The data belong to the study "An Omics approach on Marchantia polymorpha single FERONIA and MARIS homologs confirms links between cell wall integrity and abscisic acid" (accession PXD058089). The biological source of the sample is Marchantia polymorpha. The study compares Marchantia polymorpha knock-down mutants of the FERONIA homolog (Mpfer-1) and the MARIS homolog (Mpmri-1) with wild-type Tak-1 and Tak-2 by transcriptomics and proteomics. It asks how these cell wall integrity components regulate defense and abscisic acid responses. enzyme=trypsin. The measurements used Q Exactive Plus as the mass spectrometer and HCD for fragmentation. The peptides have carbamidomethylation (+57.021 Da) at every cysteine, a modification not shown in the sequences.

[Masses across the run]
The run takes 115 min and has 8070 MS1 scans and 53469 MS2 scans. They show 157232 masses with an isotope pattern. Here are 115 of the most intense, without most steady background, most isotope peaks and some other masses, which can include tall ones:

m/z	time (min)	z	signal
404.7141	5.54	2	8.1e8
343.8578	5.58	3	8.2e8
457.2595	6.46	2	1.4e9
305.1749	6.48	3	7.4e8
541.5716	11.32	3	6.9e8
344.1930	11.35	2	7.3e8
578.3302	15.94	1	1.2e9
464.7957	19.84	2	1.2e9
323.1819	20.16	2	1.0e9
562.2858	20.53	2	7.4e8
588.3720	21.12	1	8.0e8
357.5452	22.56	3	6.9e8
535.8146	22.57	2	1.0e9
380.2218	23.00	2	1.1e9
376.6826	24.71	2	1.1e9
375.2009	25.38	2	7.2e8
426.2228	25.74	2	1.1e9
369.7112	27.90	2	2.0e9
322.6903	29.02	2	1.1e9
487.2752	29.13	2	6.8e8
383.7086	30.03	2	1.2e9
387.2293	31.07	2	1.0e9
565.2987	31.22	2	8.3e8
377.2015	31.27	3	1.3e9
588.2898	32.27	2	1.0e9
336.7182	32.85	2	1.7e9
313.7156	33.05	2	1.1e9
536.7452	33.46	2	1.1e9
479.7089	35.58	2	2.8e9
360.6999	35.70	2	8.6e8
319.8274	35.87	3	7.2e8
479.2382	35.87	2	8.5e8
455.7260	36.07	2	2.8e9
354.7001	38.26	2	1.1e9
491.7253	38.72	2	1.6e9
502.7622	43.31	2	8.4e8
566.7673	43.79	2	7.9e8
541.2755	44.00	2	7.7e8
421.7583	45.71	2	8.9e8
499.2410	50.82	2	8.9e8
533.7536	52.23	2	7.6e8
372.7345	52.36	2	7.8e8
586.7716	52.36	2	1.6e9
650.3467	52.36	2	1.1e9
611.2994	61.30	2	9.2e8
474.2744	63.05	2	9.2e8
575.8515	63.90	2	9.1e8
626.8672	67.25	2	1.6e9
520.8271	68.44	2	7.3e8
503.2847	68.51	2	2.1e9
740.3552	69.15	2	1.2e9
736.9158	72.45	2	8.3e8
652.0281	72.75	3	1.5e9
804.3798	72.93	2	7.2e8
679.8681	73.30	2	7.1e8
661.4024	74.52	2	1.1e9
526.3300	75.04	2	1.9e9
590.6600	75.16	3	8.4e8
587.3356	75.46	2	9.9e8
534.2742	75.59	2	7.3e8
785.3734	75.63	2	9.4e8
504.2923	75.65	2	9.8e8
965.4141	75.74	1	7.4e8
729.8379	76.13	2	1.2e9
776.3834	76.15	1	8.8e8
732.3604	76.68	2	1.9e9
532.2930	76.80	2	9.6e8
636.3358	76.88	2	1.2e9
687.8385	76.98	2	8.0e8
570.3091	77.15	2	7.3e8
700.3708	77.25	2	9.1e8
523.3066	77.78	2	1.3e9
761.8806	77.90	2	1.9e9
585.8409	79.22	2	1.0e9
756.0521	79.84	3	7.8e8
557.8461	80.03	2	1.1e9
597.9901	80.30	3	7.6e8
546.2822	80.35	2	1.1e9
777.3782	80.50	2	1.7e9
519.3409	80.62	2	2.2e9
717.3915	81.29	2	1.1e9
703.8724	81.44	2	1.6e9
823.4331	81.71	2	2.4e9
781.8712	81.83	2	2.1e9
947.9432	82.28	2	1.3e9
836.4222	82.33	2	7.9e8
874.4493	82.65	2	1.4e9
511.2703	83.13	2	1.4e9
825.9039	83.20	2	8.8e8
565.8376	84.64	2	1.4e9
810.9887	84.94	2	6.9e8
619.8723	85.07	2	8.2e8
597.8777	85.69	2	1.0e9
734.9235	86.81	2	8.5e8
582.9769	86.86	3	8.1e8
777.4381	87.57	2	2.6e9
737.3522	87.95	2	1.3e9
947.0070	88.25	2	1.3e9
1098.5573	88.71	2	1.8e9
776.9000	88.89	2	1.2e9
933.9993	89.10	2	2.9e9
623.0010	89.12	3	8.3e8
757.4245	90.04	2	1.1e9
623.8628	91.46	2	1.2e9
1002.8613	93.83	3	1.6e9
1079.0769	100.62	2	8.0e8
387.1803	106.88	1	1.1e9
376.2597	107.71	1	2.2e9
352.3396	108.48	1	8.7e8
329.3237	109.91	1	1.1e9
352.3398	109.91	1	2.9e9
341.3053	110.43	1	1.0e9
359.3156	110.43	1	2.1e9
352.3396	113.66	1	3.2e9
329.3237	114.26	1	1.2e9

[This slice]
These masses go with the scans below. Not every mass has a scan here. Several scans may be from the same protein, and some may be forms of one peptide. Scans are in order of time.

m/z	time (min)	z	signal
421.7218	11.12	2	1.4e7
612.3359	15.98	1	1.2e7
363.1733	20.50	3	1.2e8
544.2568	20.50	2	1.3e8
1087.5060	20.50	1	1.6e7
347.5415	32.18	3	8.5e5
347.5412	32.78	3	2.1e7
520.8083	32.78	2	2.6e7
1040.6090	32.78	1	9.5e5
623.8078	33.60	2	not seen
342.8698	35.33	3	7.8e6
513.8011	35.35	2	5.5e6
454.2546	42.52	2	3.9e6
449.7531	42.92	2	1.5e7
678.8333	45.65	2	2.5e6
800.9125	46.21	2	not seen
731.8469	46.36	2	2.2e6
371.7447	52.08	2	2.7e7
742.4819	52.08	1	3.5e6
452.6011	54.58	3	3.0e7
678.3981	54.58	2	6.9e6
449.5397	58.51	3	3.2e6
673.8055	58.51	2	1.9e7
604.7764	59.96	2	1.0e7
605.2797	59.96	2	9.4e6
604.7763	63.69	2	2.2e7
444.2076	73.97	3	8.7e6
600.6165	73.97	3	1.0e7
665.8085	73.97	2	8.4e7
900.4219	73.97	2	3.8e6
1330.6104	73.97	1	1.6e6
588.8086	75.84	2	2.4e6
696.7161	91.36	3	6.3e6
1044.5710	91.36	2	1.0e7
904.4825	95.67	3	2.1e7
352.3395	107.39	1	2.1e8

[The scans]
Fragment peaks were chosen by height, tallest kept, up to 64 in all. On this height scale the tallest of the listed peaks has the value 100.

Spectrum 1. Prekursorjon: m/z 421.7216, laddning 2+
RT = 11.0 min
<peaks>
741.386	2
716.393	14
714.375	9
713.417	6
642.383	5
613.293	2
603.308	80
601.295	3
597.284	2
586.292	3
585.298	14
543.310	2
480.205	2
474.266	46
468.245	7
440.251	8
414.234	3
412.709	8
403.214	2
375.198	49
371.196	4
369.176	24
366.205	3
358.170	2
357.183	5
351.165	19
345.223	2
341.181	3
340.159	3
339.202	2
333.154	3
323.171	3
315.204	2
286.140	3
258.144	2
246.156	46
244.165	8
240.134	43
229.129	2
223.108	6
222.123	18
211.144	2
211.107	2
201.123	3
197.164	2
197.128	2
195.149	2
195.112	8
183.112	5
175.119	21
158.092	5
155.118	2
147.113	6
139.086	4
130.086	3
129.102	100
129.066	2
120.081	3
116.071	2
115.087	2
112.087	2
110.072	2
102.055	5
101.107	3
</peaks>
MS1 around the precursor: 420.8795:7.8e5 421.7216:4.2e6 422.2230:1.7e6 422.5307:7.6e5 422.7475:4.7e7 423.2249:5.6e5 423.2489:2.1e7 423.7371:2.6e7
What each peak is:
101.11	Imm-K
102.06	Imm-E
112.09	Imm-R-17
158.09	y1-17
175.12	y1
222.12	b2-18
223.11	b2-17
229.13	y2-17
240.13	b2
246.16	y2
258.14	int KE
341.18	a3
351.17	b3-18
357.18	y3-18
358.17	y3-17
366.21	y6^2
369.18	b3
375.20	y3
440.25	a4
468.25	b4
474.27	y4
585.30	y5-18
597.28	b5
603.31	y5
714.38	y6-17
Candidates, best first:
1. [Gln->pyro-Glu]-QKEVEAR	very high

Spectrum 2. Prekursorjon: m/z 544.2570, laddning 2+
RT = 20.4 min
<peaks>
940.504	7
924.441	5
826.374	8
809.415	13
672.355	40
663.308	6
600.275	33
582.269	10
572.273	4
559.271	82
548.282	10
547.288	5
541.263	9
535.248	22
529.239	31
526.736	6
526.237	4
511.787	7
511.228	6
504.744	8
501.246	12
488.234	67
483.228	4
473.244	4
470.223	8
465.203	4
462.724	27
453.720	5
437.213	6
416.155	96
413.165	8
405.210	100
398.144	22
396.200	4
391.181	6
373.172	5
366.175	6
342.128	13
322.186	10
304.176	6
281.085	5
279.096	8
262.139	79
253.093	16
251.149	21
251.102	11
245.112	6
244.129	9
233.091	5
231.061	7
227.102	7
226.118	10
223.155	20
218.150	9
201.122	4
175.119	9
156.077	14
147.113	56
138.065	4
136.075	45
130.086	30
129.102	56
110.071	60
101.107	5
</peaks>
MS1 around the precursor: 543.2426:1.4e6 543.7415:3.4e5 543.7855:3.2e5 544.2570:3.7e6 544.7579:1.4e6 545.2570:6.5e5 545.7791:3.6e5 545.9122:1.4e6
What each peak is:
101.11	Imm-K
110.07	Imm-H
129.10	y1-18
130.09	y1-17
136.08	Imm-Y
147.11	y1
223.16	int HI-28
227.10	int PE
244.13	y2-18
245.11	y2-17
251.10	a2
251.15	int HI
253.09	int DH
262.14	y2
279.10	b2
322.19	int HIA
342.13	int PED
366.18	int DHI
373.17	y3-18
391.18	y3
398.14	b3-18
405.21	y7^2
413.17	int APED
416.16	b3
437.21	int DHIA
453.72	y8-18^2
462.72	y8^2
470.22	y4-18
488.23	y4
501.25	a4
511.23	b4-18
529.24	b4
535.25	p-18^2
541.26	y5-18
559.27	y5
582.27	b5-18
600.28	b5
672.36	y6
809.42	y7
826.37	b7
924.44	y8
Candidates, best first:
1. YDHIAPEDK	very high

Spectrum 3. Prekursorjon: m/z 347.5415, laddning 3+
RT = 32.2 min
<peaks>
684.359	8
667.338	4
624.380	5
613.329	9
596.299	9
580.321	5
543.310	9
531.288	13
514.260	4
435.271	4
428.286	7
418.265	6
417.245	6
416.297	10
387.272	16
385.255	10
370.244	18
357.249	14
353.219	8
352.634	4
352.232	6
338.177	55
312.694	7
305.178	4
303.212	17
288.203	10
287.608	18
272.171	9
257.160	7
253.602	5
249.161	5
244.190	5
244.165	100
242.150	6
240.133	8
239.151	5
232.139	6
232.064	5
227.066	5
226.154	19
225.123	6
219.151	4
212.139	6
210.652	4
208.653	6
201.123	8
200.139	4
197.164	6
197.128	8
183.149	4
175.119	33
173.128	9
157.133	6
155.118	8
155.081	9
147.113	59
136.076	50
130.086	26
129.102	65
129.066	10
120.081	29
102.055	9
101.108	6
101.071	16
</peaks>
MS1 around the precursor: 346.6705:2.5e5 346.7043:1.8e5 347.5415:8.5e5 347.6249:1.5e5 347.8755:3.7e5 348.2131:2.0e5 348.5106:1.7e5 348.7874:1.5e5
What each peak is:
101.07	Imm-Q
101.11	a1
120.08	b2-18^2
129.10	y1-18
130.09	y1-17
147.11	y1
226.15	y2-18
239.15	b2-18
240.13	b2-17
244.17	y2
257.16	b2
352.23	b3-18
353.22	b3-17
357.25	y3
370.24	b3
428.29	y4
543.31	y5
596.30	b5-17
613.33	b5
667.34	b6-17
684.36	b6
Candidates, best first:
1. KQLQDALPK	very high

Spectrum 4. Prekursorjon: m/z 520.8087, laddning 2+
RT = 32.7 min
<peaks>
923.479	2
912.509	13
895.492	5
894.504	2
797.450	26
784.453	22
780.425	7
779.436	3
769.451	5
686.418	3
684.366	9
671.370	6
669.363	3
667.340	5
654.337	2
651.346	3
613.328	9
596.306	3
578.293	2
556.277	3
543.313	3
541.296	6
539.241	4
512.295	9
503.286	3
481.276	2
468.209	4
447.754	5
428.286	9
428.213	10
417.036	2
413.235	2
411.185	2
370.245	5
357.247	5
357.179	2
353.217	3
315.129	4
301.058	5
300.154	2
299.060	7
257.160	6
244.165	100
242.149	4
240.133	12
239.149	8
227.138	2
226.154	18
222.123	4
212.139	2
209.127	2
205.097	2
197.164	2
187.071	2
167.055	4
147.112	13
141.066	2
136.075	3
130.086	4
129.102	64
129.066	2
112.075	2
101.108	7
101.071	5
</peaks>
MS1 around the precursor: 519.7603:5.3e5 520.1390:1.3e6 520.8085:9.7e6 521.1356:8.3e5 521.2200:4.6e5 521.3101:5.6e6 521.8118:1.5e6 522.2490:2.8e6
Same neutral mass as scan 3, in a different charge state. The peaks in common include that scan's b3, b5, b6, y1, y2, y3, y4 and y5.
What each peak is:
101.07	Imm-Q
101.11	a1
129.10	y1-18
130.09	y1-17
147.11	y1
187.07	int DA
226.15	y2-18
227.14	y2-17
239.15	b2-18
240.13	b2-17
242.15	int QL
244.17	y2
257.16	b2
300.15	int DAL
315.13	int QDA
353.22	b3-17
357.25	y3
370.25	b3
428.21	int LQDA
428.29	y4
447.75	b8^2
481.28	b4-17
512.30	p-17^2
543.31	y5
596.31	b5-17
613.33	b5
654.34	y6-17
667.34	b6-17
671.37	y6
684.37	b6
769.45	a7
779.44	b7-18
780.43	b7-17
784.45	y7
797.45	b7
894.50	b8
895.49	y8-17
912.51	y8
Candidates, best first:
1. KQLQDALPK	very high

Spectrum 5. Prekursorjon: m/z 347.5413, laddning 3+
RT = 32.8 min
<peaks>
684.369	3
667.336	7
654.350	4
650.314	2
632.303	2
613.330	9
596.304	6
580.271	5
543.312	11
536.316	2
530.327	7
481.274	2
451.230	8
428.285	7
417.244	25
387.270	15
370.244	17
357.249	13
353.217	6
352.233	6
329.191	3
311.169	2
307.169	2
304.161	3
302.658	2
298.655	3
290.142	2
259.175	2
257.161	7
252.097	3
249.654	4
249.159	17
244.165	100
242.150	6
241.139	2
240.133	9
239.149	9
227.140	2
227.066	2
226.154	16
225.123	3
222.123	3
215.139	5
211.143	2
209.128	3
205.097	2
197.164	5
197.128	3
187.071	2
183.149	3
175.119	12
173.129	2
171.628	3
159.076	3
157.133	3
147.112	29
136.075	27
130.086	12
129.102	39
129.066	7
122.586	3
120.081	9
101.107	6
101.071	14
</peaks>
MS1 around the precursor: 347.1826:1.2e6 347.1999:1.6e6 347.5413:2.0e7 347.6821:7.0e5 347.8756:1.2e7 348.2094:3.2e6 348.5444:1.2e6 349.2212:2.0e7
The same precursor as scan 3. The peaks in common include scan 3's b3, b5, b6, y1, y2, y3, y4 and y5.
What each peak is:
101.07	Imm-Q
101.11	a1
120.08	b2-18^2
122.59	y2^2
129.10	y1-18
130.09	y1-17
147.11	y1
159.08	int DA-28
183.15	int LP-28
187.07	int DA
211.14	int LP
226.15	y2-18
227.14	y2-17
239.15	b2-18
240.13	b2-17
241.14	b4-17^2
242.15	int QL
244.17	y2
249.65	b4^2
257.16	b2
298.66	b5-17^2
307.17	b5^2
352.23	b3-18
353.22	b3-17
357.25	y3
370.24	b3
428.29	y4
481.27	b4-17
543.31	y5
596.30	b5-17
613.33	b5
654.35	y6-17
667.34	b6-17
684.37	b6
Candidates, best first:
1. KQLQDALPK	very high

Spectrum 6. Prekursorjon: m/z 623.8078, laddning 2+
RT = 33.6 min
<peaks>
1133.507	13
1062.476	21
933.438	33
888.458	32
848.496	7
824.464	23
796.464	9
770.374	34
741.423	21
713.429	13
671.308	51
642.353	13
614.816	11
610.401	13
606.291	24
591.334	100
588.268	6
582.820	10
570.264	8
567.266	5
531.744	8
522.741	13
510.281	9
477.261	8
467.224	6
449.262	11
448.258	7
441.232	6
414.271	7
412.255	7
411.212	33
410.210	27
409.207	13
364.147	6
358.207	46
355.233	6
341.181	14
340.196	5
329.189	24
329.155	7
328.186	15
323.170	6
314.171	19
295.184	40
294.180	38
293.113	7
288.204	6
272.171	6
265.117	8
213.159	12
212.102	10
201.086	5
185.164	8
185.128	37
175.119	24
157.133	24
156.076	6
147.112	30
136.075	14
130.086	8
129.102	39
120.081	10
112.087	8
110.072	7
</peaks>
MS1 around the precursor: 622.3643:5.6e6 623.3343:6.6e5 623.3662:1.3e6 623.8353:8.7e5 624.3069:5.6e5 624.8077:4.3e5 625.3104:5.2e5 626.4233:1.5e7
What each peak is:
110.07	Imm-H
112.09	Imm-R-17
136.08	Imm-Y
157.13	a2
175.12	y1
185.13	b2
314.17	b3
364.15	int AEY
467.22	y7^2
522.74	y8-18^2
531.74	y8^2
567.27	y9^2
570.26	y4
671.31	y5
770.37	y6
933.44	y7
1062.48	y8
1133.51	y9
Candidates, best first:
1. LAEYVTEHER	very high

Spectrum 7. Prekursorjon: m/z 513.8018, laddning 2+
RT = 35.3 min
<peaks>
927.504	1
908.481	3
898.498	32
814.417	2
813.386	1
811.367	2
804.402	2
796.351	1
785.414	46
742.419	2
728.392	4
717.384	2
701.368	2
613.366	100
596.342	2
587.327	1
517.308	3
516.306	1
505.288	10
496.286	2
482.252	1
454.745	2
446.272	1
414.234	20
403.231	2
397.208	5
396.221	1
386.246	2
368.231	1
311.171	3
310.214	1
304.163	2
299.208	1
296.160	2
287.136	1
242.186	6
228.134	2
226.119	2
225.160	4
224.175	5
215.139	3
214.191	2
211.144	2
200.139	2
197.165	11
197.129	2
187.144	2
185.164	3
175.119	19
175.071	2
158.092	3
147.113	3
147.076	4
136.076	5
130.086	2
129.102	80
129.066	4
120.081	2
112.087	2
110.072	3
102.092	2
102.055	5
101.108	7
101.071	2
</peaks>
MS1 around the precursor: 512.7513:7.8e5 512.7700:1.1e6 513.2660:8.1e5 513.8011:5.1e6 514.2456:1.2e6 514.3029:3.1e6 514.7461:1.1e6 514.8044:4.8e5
What each peak is:
101.11	a1
102.06	Imm-E
112.09	Imm-R-17
158.09	y1-17
175.12	y1
211.14	int PI
214.19	a2
224.18	b2-18
225.16	b2-17
242.19	b2
287.14	y2-17
299.21	b3
304.16	y2
310.21	int PIV
396.22	b4-18
397.21	b4-17
403.23	y3
414.23	b4
505.29	p-17^2
596.34	y5-17
613.37	y5
728.39	y6
785.41	y7
898.50	y8
Candidates, best first:
1. KLGDPIVER	very high

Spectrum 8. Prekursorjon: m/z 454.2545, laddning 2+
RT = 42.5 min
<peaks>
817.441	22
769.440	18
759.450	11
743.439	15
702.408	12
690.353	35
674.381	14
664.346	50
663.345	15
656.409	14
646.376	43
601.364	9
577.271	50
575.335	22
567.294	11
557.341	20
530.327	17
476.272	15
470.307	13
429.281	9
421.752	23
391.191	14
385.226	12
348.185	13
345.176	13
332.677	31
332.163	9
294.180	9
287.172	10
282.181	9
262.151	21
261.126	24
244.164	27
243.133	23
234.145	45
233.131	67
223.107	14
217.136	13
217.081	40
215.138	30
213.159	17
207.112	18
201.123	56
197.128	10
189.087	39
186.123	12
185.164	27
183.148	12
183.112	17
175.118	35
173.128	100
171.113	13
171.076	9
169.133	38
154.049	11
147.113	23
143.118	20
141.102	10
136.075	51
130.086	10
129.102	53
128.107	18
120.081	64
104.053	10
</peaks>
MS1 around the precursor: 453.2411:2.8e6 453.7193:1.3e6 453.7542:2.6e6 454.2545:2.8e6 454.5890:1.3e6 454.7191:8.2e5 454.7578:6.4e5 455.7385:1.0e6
What each peak is:
104.05	Imm-M
129.10	y1-18
130.09	y1-17
147.11	y1
197.13	b2-64
233.13	a2
234.15	y2
261.13	b2
332.16	b3
345.18	y3-18
421.75	p-64^2
476.27	y4
575.34	y5
646.38	y6
Candidates, best first:
1. M[Oxidation]LAVLESK isolated at M+1	high
2. KGAYFPPK	very low
Different peptides fit this precursor.

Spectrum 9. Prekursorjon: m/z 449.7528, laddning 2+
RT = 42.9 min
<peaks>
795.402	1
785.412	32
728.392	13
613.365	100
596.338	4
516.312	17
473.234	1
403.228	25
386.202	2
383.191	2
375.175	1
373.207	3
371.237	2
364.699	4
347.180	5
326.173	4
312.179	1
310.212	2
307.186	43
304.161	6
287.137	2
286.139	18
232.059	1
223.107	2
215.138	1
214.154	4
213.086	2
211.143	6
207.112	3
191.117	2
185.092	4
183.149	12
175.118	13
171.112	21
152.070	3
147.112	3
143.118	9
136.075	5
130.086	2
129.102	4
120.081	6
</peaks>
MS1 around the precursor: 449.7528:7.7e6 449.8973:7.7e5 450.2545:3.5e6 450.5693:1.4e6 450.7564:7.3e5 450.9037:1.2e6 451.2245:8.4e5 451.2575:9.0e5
Compared with scan 7, the neutral mass is about 128.10 Da lighter. The peaks in common include scan 7's y1, y2, y3, y5, y6 and y7. Moved by the same mass: that scan's b3 to 171.11 (b2 here), b4 to 286.14 (b3 here).
What each peak is:
143.12	a2
171.11	b2
175.12	y1
183.15	int PI-28
185.09	int DP-28
211.14	int PI
213.09	int DP
286.14	b3
287.14	y2-17
304.16	y2
307.19	y5^2
310.21	int PIV
364.70	y6^2
383.19	b4
386.20	y3-17
403.23	y3
516.31	y4
596.34	y5-17
613.37	y5
728.39	y6
785.41	y7
Candidates, best first:
1. LGDPIVER	very high

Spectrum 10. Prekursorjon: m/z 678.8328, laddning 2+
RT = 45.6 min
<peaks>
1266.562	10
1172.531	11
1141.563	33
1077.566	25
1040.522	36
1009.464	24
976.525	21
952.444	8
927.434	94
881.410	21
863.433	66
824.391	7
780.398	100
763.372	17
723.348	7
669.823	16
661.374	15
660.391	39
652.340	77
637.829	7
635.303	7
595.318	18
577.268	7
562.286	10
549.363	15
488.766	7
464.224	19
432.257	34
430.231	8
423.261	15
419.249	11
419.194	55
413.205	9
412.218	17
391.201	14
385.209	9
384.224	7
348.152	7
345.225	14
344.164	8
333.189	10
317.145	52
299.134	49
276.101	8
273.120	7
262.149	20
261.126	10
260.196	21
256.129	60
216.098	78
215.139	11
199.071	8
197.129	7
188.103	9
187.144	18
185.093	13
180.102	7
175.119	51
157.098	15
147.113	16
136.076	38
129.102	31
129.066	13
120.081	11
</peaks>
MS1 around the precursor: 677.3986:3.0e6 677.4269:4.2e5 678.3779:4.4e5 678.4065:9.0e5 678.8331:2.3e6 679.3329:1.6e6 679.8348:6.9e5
What each peak is:
136.08	Imm-Y
175.12	y1
187.14	int TL-28
188.10	a2
197.13	int TL-18
199.07	b2-17
215.14	int TL
216.10	b2
261.13	int LM[Oxidation]
276.10	int M[Oxidation]Q
299.13	b3-18
317.15	b3
345.23	y3
412.22	b4-18
413.21	b4-17
430.23	b4
432.26	y4
464.22	y8^2
562.29	y10-18^2
577.27	b5
595.32	y5
652.34	y6
669.82	p-18^2
763.37	y7-17
780.40	y7
863.43	y8-64
927.43	y8
976.53	y9-64
1040.52	y9
1077.57	y10-64
1141.56	y10
Candidates, best first:
1. TNTLM[Oxidation]QGYSGIR	very high

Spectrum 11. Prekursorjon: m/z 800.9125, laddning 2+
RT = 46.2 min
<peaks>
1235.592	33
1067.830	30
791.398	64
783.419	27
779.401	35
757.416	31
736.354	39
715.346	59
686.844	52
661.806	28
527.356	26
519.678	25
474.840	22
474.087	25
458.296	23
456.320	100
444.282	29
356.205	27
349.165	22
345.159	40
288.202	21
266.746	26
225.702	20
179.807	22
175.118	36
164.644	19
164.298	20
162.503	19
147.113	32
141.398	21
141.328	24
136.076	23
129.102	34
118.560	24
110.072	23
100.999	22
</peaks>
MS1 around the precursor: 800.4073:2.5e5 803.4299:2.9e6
What each peak is: none made
Candidates, best first: no reliable match

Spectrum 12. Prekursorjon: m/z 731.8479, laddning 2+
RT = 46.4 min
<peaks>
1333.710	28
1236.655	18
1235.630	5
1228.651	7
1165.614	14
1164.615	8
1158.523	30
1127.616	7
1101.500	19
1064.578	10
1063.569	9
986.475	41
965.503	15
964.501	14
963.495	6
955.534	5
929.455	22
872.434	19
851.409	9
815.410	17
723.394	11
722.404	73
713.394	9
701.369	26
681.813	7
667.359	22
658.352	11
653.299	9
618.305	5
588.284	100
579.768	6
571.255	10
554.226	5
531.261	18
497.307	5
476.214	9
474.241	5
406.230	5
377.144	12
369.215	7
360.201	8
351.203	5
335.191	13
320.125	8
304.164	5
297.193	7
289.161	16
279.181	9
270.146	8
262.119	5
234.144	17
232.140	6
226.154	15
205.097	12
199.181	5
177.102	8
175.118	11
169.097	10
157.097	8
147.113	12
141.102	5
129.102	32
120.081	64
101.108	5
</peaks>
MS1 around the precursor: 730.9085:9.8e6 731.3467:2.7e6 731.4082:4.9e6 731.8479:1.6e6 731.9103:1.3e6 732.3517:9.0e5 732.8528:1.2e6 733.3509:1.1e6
What each peak is:
120.08	Imm-F
129.10	a2
157.10	b2
175.12	y1
177.10	int GF-28
205.10	int GF
232.14	y2
262.12	int GFG
289.16	y3
304.16	b3
320.13	int FGD
360.20	y4
377.14	int GFGD
474.24	y5
476.21	b5
531.26	y6
571.26	y7-17
579.77	y14^2
588.28	y7
653.30	y15^2
681.81	y16^2
701.37	y8
815.41	y9
872.43	y10
929.46	y11
986.48	y12
1101.50	y13
1158.52	y14
Candidates, best first:
1. VGFGDGGGNIGGNAGGR isolated at M+1	very high

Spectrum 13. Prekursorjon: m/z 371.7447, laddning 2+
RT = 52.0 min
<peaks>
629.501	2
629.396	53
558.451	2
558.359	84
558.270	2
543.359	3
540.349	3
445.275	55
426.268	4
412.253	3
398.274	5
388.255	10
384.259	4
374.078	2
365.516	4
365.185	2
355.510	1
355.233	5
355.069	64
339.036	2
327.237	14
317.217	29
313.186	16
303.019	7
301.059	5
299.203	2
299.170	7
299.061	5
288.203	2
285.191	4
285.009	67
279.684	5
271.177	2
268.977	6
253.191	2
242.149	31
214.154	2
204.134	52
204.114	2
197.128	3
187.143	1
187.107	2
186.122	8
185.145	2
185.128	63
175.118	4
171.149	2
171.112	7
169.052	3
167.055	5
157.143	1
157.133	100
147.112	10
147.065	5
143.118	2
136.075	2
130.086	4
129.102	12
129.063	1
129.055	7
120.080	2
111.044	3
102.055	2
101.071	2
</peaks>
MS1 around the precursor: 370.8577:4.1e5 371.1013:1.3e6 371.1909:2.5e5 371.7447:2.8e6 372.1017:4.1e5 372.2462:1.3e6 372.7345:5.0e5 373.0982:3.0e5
What each peak is:
129.10	y1-18
130.09	y1-17
143.12	int LG-28
147.11	y1
157.13	a2
171.11	int LG
185.13	b2
186.12	y2-18
187.11	y2-17
204.13	y2
242.15	int ALG
279.68	y6^2
299.17	int GAIG
313.19	int ALGA
317.22	y3
327.24	a4
355.23	b4
388.26	y4
398.27	a5
426.27	b5
445.28	y5
558.36	y6
629.40	y7
Candidates, best first:
1. LALGAIGK	very high

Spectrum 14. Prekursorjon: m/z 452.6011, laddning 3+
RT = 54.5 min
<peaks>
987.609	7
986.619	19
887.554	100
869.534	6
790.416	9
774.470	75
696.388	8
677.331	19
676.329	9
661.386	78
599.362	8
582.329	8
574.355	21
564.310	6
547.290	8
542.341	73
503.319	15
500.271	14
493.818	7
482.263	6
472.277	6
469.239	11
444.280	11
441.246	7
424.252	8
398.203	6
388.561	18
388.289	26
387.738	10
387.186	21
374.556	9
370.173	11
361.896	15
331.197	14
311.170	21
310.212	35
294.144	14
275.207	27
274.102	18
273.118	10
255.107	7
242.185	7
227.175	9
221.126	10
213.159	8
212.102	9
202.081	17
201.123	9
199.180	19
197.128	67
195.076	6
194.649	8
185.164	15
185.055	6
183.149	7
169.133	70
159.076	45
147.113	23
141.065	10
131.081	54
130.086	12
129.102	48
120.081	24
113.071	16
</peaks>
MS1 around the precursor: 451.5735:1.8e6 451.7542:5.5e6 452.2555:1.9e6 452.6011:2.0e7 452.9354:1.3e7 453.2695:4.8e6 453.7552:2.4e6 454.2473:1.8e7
What each peak is:
129.10	y1-18
130.09	y1-17
131.08	a2
141.07	b2-18
147.11	y1
159.08	b2
169.13	int PV-28
185.16	int VL-28
194.65	y3^2
197.13	int PV
199.18	int LL-28
201.12	int LS
202.08	int SN
212.10	int NP
213.16	int VL
227.18	int LL
242.19	int IK
255.11	b3-18
273.12	b3
274.10	int SAD
275.21	y2
310.21	int PVL
311.17	int NPV
331.20	y6^2
361.90	y10^3
370.17	b4
387.19	int LSAD
387.74	y7^2
388.29	y3
398.20	int SNPV
424.25	int NPVL
441.25	a5
444.28	y8^2
469.24	b5
493.82	y9^2
503.32	y4
542.34	y10^2
564.31	b6-18
574.36	y5
582.33	b6
599.36	y11^2
661.39	y6
774.47	y7
887.55	y8
986.62	y9
Candidates, best first:
1. ASNPVLLSADIKK	very high

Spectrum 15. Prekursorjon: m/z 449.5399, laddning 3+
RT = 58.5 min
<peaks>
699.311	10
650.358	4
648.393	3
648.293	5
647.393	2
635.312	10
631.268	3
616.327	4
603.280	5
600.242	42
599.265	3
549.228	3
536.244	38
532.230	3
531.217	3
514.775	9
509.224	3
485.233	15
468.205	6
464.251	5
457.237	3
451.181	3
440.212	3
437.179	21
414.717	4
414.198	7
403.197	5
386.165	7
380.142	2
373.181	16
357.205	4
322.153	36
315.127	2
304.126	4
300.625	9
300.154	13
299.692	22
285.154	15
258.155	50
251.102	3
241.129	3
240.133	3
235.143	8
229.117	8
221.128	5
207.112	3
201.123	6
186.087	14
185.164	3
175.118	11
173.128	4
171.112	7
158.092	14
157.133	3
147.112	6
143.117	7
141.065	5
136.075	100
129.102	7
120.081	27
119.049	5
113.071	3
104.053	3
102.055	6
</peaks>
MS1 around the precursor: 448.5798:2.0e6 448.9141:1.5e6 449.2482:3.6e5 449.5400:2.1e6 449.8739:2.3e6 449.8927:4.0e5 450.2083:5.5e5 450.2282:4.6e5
What each peak is:
102.06	Imm-E
104.05	Imm-M
136.08	Imm-Y
143.12	int AV-28
158.09	a2
171.11	int AV
175.12	y1
186.09	b2
201.12	int VE-28
229.12	int VE
258.16	y2-64
285.15	b3
300.15	int AVE
300.63	y4^2
322.15	y2
373.18	y3-64
414.20	b4
437.18	y3
457.24	a5
468.21	b5-17
485.23	b5
536.24	y4-64
600.24	y4
631.27	b6-17
635.31	y5-64
648.29	b6
699.31	y5
Candidates, best first:
1. NAVEAYVYDM[Oxidation]R	very high

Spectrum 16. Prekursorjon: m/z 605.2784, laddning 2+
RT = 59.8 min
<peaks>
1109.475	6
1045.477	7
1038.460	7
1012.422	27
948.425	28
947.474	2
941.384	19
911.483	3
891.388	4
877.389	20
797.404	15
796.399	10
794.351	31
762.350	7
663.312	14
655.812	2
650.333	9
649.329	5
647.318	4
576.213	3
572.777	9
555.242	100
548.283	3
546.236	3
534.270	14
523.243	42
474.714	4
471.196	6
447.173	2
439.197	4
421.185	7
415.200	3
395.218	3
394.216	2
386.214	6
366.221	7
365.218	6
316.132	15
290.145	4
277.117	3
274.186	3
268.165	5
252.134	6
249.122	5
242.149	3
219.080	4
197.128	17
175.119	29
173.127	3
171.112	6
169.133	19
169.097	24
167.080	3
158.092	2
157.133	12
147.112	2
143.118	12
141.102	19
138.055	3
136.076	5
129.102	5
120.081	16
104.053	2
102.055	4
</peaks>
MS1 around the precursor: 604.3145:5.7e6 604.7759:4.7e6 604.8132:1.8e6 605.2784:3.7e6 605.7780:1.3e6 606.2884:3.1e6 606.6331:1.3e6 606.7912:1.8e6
What each peak is:
102.06	Imm-E
104.05	Imm-M
141.10	int PA-28
158.09	y1-17
169.10	int PA
169.13	a2
175.12	y1
197.13	b2
219.08	int AM[Oxidation]
268.17	b3
290.15	y2
316.13	int PAM[Oxidation]
415.20	b4
421.19	y3
439.20	y7-64^2
447.17	int PAM[Oxidation]M
471.20	y7^2
523.24	y9-64^2
534.27	y4
546.24	b5
555.24	y9^2
572.78	p-64^2
576.21	int PAM[Oxidation]ME
663.31	y5
794.35	y6
877.39	y7-64
941.38	y7
948.43	y8-64
1012.42	y8
1045.48	y9-64
1109.48	y9
Candidates, best first:
1. VPAM[Oxidation]MELMDR isolated at M+1	very high

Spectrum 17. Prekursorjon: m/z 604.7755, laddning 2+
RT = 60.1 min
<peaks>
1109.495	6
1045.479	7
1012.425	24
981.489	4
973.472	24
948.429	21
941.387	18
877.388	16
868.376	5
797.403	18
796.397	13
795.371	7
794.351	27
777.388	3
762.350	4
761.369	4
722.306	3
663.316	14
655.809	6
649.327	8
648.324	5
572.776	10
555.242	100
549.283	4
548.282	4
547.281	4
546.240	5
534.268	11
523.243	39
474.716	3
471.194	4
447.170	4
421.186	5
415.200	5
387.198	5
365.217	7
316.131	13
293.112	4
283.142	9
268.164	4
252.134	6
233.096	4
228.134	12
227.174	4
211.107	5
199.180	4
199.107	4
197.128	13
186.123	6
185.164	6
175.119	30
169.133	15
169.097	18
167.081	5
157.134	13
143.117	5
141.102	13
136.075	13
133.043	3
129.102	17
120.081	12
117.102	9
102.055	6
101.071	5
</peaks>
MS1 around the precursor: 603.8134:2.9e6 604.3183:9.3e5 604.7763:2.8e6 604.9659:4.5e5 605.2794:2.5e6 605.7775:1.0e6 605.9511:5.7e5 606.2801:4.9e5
What each peak is:
102.06	Imm-E
169.13	a2
175.12	y1
197.13	b2
268.16	b3
316.13	int PAM[Oxidation]
415.20	b4
421.19	y3
447.17	int PAM[Oxidation]M
471.19	y7^2
523.24	y9-64^2
534.27	y4
546.24	b5
555.24	y9^2
572.78	p-64^2
663.32	y5
794.35	y6
877.39	y7-64
941.39	y7
948.43	y8-64
1012.43	y8
1045.48	y9-64
Candidates, best first:
1. VPAM[Oxidation]MELMDR	very high

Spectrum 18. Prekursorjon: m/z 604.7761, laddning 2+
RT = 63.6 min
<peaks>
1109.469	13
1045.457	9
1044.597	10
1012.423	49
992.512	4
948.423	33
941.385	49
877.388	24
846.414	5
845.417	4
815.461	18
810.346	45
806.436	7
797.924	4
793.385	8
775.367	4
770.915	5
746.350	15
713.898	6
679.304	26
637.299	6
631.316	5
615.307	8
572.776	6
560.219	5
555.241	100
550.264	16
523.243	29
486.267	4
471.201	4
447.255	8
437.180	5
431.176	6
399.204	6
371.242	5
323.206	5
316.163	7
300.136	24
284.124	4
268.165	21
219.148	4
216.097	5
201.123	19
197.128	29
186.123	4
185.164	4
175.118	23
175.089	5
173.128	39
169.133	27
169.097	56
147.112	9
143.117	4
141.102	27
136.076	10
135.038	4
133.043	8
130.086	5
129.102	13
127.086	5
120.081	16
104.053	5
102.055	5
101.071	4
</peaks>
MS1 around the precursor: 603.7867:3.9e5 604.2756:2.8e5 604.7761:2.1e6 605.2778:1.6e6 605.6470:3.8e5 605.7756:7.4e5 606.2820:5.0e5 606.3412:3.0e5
The same precursor as scan 17, but 3 min later. A modification may sit on another residue here, which would move the fragments between the two sites. Recurring here: scan 17's b2, b3, y1, y7, y7^2, y8 and y9^2.
What each peak is:
102.06	Imm-E
104.05	Imm-M
141.10	int PA-28
169.10	int PA
169.13	a2
175.12	y1
197.13	b2
268.17	b3
300.14	int PAM
399.20	b4
431.18	int PAMM
437.18	y3
471.20	y7^2
486.27	y4-64
523.24	y9-64^2
550.26	y4
555.24	y9^2
560.22	int PAMME
572.78	p-64^2
615.31	y5-64
679.30	y5
746.35	y6-64
810.35	y6
877.39	y7-64
941.39	y7
948.42	y8-64
1012.42	y8
1109.47	y9
Candidates, best first:
1. VPAMMELM[Oxidation]DR	very high

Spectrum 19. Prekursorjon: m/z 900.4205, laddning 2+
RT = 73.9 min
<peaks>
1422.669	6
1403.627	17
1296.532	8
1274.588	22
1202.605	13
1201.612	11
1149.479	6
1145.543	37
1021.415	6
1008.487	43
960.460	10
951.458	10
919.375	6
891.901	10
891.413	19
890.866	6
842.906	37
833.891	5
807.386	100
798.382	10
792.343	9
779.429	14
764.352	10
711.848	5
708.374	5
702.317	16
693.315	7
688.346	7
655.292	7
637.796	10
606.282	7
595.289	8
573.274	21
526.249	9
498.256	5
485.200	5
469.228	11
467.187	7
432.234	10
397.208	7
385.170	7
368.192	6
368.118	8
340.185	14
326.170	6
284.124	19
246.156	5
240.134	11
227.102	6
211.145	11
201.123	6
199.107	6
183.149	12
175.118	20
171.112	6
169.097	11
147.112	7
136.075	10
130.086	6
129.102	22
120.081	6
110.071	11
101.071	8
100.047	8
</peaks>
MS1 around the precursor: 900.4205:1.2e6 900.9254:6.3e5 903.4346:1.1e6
What each peak is:
110.07	Imm-H
136.08	Imm-Y
169.10	int AP
175.12	y1
183.15	int PI-28
211.15	int PI
246.16	y2
284.12	b3
340.19	int PIE
397.21	b4
432.23	y3
469.23	int PIEE
498.26	a5
526.25	b5
573.27	y10^2
595.29	y4
606.28	int PIEEH
637.80	y11^2
655.29	b6
693.32	y12-18^2
702.32	y12^2
708.37	y5
764.35	a7
792.34	b7
798.38	y14-18^2
807.39	y14^2
833.89	y15-18^2
842.91	y15^2
891.41	p-18^2
891.90	p-17^2
951.46	y8
1008.49	y9
1021.42	b10
1145.54	y10
1274.59	y11
1403.63	y12
Candidates, best first:
1. DAPIEEHGGDALYWAR	very high

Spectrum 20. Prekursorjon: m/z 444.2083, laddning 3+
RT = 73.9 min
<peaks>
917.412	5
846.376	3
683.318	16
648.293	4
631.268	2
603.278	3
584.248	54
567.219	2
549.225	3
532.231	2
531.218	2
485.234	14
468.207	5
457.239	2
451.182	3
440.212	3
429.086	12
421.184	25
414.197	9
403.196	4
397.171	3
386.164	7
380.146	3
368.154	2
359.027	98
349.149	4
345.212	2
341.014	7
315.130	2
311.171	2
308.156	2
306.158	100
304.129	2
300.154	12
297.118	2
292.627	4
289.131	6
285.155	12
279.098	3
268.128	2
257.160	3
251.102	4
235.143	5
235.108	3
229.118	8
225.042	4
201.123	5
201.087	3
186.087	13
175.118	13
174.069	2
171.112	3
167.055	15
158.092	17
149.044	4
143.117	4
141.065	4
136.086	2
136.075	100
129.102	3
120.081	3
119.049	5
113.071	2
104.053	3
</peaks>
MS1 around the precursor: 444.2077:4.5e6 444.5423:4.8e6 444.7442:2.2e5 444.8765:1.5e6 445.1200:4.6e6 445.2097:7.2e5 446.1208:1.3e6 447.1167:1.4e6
Compared with scan 15, this peptide measures about 15.99 Da lighter. Recurring here: scan 15's b2, b3, b4, b5, b6 and y1. Moved by the same mass, divided by the ion's charge: scan 15's y2 to 306.16, y3 to 421.18, y4 to 584.25, y4^2 to 292.63, y5 to 683.32.
What each peak is:
104.05	Imm-M
136.08	Imm-Y
143.12	int AV-28
158.09	a2
171.11	int AV
175.12	y1
186.09	b2
201.09	int EA
201.12	int VE-28
229.12	int VE
235.11	int AY
251.10	int YD-28
257.16	a3
268.13	b3-17
279.10	int YD
285.16	b3
289.13	y2-17
292.63	y4^2
300.15	int AVE
306.16	y2
397.17	b4-17
414.20	b4
421.18	y3
457.24	a5
468.21	b5-17
485.23	b5
567.22	y4-17
584.25	y4
631.27	b6-17
648.29	b6
683.32	y5
846.38	y6
917.41	y7
Candidates, best first:
1. NAVEAYVYDMR	very high

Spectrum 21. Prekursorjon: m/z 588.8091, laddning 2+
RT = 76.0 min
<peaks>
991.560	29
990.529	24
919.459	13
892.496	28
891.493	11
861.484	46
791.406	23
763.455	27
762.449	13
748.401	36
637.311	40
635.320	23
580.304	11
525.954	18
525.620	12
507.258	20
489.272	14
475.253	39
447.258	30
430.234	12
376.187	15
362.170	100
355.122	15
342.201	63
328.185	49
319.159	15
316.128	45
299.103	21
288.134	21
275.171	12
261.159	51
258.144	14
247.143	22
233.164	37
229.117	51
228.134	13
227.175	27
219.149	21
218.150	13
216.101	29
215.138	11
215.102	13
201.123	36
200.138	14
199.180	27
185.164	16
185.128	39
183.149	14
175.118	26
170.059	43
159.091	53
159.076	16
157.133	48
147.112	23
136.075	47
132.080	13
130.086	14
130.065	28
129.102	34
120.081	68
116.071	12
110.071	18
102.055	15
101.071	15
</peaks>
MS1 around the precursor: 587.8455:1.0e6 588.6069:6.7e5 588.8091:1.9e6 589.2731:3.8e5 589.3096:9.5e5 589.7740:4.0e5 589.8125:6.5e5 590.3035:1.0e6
What each peak is:
101.07	Imm-Q
102.06	Imm-E
129.10	y1-18
130.09	y1-17
147.11	y1
159.09	Imm-W
258.14	y2-17
275.17	y2
288.13	a2
316.13	b2
507.26	y4
635.32	y5
748.40	y6
861.48	y7
990.53	y8
Candidates, best first:
1. WEILQTMQK	very high

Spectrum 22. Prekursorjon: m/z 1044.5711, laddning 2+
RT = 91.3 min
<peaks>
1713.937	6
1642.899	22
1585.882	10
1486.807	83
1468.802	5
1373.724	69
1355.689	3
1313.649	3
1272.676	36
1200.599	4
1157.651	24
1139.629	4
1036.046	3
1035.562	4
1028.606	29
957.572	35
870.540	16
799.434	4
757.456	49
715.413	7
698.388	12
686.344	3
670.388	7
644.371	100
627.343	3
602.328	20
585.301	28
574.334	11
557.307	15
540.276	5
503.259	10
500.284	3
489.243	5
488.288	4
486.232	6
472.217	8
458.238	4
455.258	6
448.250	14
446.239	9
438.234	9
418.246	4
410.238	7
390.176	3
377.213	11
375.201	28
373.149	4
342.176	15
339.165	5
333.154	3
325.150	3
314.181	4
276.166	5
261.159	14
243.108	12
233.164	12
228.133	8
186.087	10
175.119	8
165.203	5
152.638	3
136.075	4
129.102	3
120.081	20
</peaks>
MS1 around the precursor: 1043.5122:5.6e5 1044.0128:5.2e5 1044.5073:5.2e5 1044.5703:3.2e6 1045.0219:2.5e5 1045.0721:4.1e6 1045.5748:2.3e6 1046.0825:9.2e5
What each peak is:
120.08	Imm-F
175.12	y1
186.09	int NA
228.13	int LN
233.16	a2
243.11	int NAG
261.16	b2
276.17	y2
342.18	int NAGV
375.20	b3
377.21	y3
418.25	a4
446.24	b4
448.25	y4
486.23	b5-17
503.26	b5
574.33	a6
585.30	b6-17
602.33	b6
627.34	y6-17
644.37	y6
698.39	b7-17
715.41	b7
757.46	y7
799.43	b8-17
870.54	y8
957.57	y9
1028.61	y10
1035.56	p-18^2
1036.05	p-17^2
1139.63	y11-18
1157.65	y11
1272.68	y12
1373.72	y13
1468.80	y14-18
1486.81	y14
1585.88	y15
1642.90	y16
1713.94	y17
Candidates, best first:
1. FLNAGVLTDEASILPVATTR	very high

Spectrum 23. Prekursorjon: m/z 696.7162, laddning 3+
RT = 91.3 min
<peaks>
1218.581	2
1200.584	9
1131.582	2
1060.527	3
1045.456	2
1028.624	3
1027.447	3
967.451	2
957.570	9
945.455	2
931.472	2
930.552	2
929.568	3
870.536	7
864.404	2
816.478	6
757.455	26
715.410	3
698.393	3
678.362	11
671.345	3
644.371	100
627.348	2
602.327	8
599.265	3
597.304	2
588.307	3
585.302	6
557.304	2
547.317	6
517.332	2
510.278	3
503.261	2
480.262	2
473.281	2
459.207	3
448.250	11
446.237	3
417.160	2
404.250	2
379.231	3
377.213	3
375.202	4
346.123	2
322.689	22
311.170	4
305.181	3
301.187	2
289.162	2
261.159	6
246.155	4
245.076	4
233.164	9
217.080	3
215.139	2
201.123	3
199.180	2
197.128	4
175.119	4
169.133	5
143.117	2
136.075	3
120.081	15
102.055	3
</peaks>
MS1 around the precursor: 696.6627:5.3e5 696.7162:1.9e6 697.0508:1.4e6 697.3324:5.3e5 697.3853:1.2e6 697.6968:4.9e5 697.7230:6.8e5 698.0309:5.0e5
The same neutral mass as scan 22, at another charge and at about the same time. Recurring here: scan 22's b7, y1, y3, y4, y6, y7, y8 and y9.
What each peak is:
102.06	Imm-E
120.08	Imm-F
169.13	int PV-28
175.12	y1
197.13	int PV
201.12	int SI
215.14	int LT
217.08	int TD
233.16	a2
245.08	int DE
261.16	b2
322.69	y6^2
346.12	int TDE
375.20	b3
377.21	y3
379.23	y7^2
417.16	int TDEA
446.24	b4
448.25	y4
459.21	int LTDE
503.26	b5
547.32	y5
585.30	b6-17
602.33	b6
627.35	y6-17
644.37	y6
678.36	y13-18^2
715.41	b7
757.46	y7
870.54	y8
957.57	y9
1060.53	b10
1200.58	b12-18
Candidates, best first:
1. FLNAGVLTDEASILPVATTR	very high

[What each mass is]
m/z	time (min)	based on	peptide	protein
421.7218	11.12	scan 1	[Gln->pyro-Glu]-QKEVEAR	Uncharacterized protein (A0A176VHK3)
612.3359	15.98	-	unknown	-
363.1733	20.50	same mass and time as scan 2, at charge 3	YDHIAPEDK	Uncharacterized protein (A0A176VHK3)
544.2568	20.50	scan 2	YDHIAPEDK	Uncharacterized protein (A0A176VHK3)
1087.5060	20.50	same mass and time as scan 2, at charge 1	YDHIAPEDK	Uncharacterized protein (A0A176VHK3)
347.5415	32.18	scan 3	KQLQDALPK	Uncharacterized protein (A0A176VHK3)
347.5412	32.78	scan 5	KQLQDALPK	Uncharacterized protein (A0A176VHK3)
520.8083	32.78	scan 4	KQLQDALPK	Uncharacterized protein (A0A176VHK3)
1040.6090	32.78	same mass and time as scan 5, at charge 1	KQLQDALPK	Uncharacterized protein (A0A176VHK3)
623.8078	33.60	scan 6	LAEYVTEHER	Uncharacterized protein (A0A176VHK3)
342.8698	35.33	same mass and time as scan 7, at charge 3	KLGDPIVER	Uncharacterized protein (A0A176VHK3)
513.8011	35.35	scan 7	KLGDPIVER	Uncharacterized protein (A0A176VHK3)
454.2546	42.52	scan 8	M[Oxidation]LAVLESK isolated at M+1	5-methyltetrahydropteroyltriglutamate--homocysteine S-methyltransferase (A0AAF6ALH6)
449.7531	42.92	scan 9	LGDPIVER	Uncharacterized protein (A0A176VHK3)
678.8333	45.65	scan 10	TNTLM[Oxidation]QGYSGIR	Phenylalanine ammonia-lyase (A0AAF6ALP6)
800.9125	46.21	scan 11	unknown	-
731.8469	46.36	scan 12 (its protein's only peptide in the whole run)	VGFGDGGGNIGGNAGGR isolated at M+1	Uncharacterized protein (A0A176W1K4) (rests on one peptide)
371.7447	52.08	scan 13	LALGAIGK	Phenylalanine ammonia-lyase (A0AAF6ALP6)
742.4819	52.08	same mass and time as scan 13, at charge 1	LALGAIGK	Phenylalanine ammonia-lyase (A0AAF6ALP6)
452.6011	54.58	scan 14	ASNPVLLSADIKK	Uncharacterized protein (A0A176VHK3)
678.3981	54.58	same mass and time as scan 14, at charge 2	ASNPVLLSADIKK	Uncharacterized protein (A0A176VHK3)
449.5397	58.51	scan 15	NAVEAYVYDM[Oxidation]R	Uncharacterized protein (A0A176VHK3)
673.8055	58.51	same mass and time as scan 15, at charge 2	NAVEAYVYDM[Oxidation]R	Uncharacterized protein (A0A176VHK3)
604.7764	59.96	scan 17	VPAM[Oxidation]MELMDR	Uncharacterized protein (A0A176VHK3)
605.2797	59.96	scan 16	VPAM[Oxidation]MELMDR isolated at M+1	Uncharacterized protein (A0A176VHK3)
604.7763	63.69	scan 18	VPAMMELM[Oxidation]DR	Uncharacterized protein (A0A176VHK3)
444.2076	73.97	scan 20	NAVEAYVYDMR	Uncharacterized protein (A0A176VHK3)
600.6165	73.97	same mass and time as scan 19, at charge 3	DAPIEEHGGDALYWAR	Phenylalanine ammonia-lyase (A0AAF6ALP6)
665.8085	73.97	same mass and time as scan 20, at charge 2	NAVEAYVYDMR	Uncharacterized protein (A0A176VHK3)
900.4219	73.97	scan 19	DAPIEEHGGDALYWAR	Phenylalanine ammonia-lyase (A0AAF6ALP6)
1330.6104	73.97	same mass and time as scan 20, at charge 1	NAVEAYVYDMR	Uncharacterized protein (A0A176VHK3)
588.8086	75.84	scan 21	WEILQTMQK	Phenylalanine ammonia-lyase (A0AAF6ALP6)
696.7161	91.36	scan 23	FLNAGVLTDEASILPVATTR	Phenylalanine ammonia-lyase (A0AAF6ALP6)
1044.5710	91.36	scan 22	FLNAGVLTDEASILPVATTR	Phenylalanine ammonia-lyase (A0AAF6ALP6)
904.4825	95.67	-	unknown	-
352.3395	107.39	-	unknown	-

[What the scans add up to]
- Scans 1, 2, 3, 4, 5, 6, 7, 9, 14, 15, 16, 17, 18 and 20: 9 peptides of Uncharacterized protein (AXG93_209s1180, A0A176VHK3). These scans cover residues 621-631, 638-647, 682-707, 722-730 and 748-769 of its 842 residues.
- Scans 10, 13, 19, 21, 22 and 23: 5 peptides of Phenylalanine ammonia-lyase (Mp_1g05220, A0AAF6ALP6). These scans cover residues 11-26, 131-150, 157-177 and 406-413 of its 699 residues.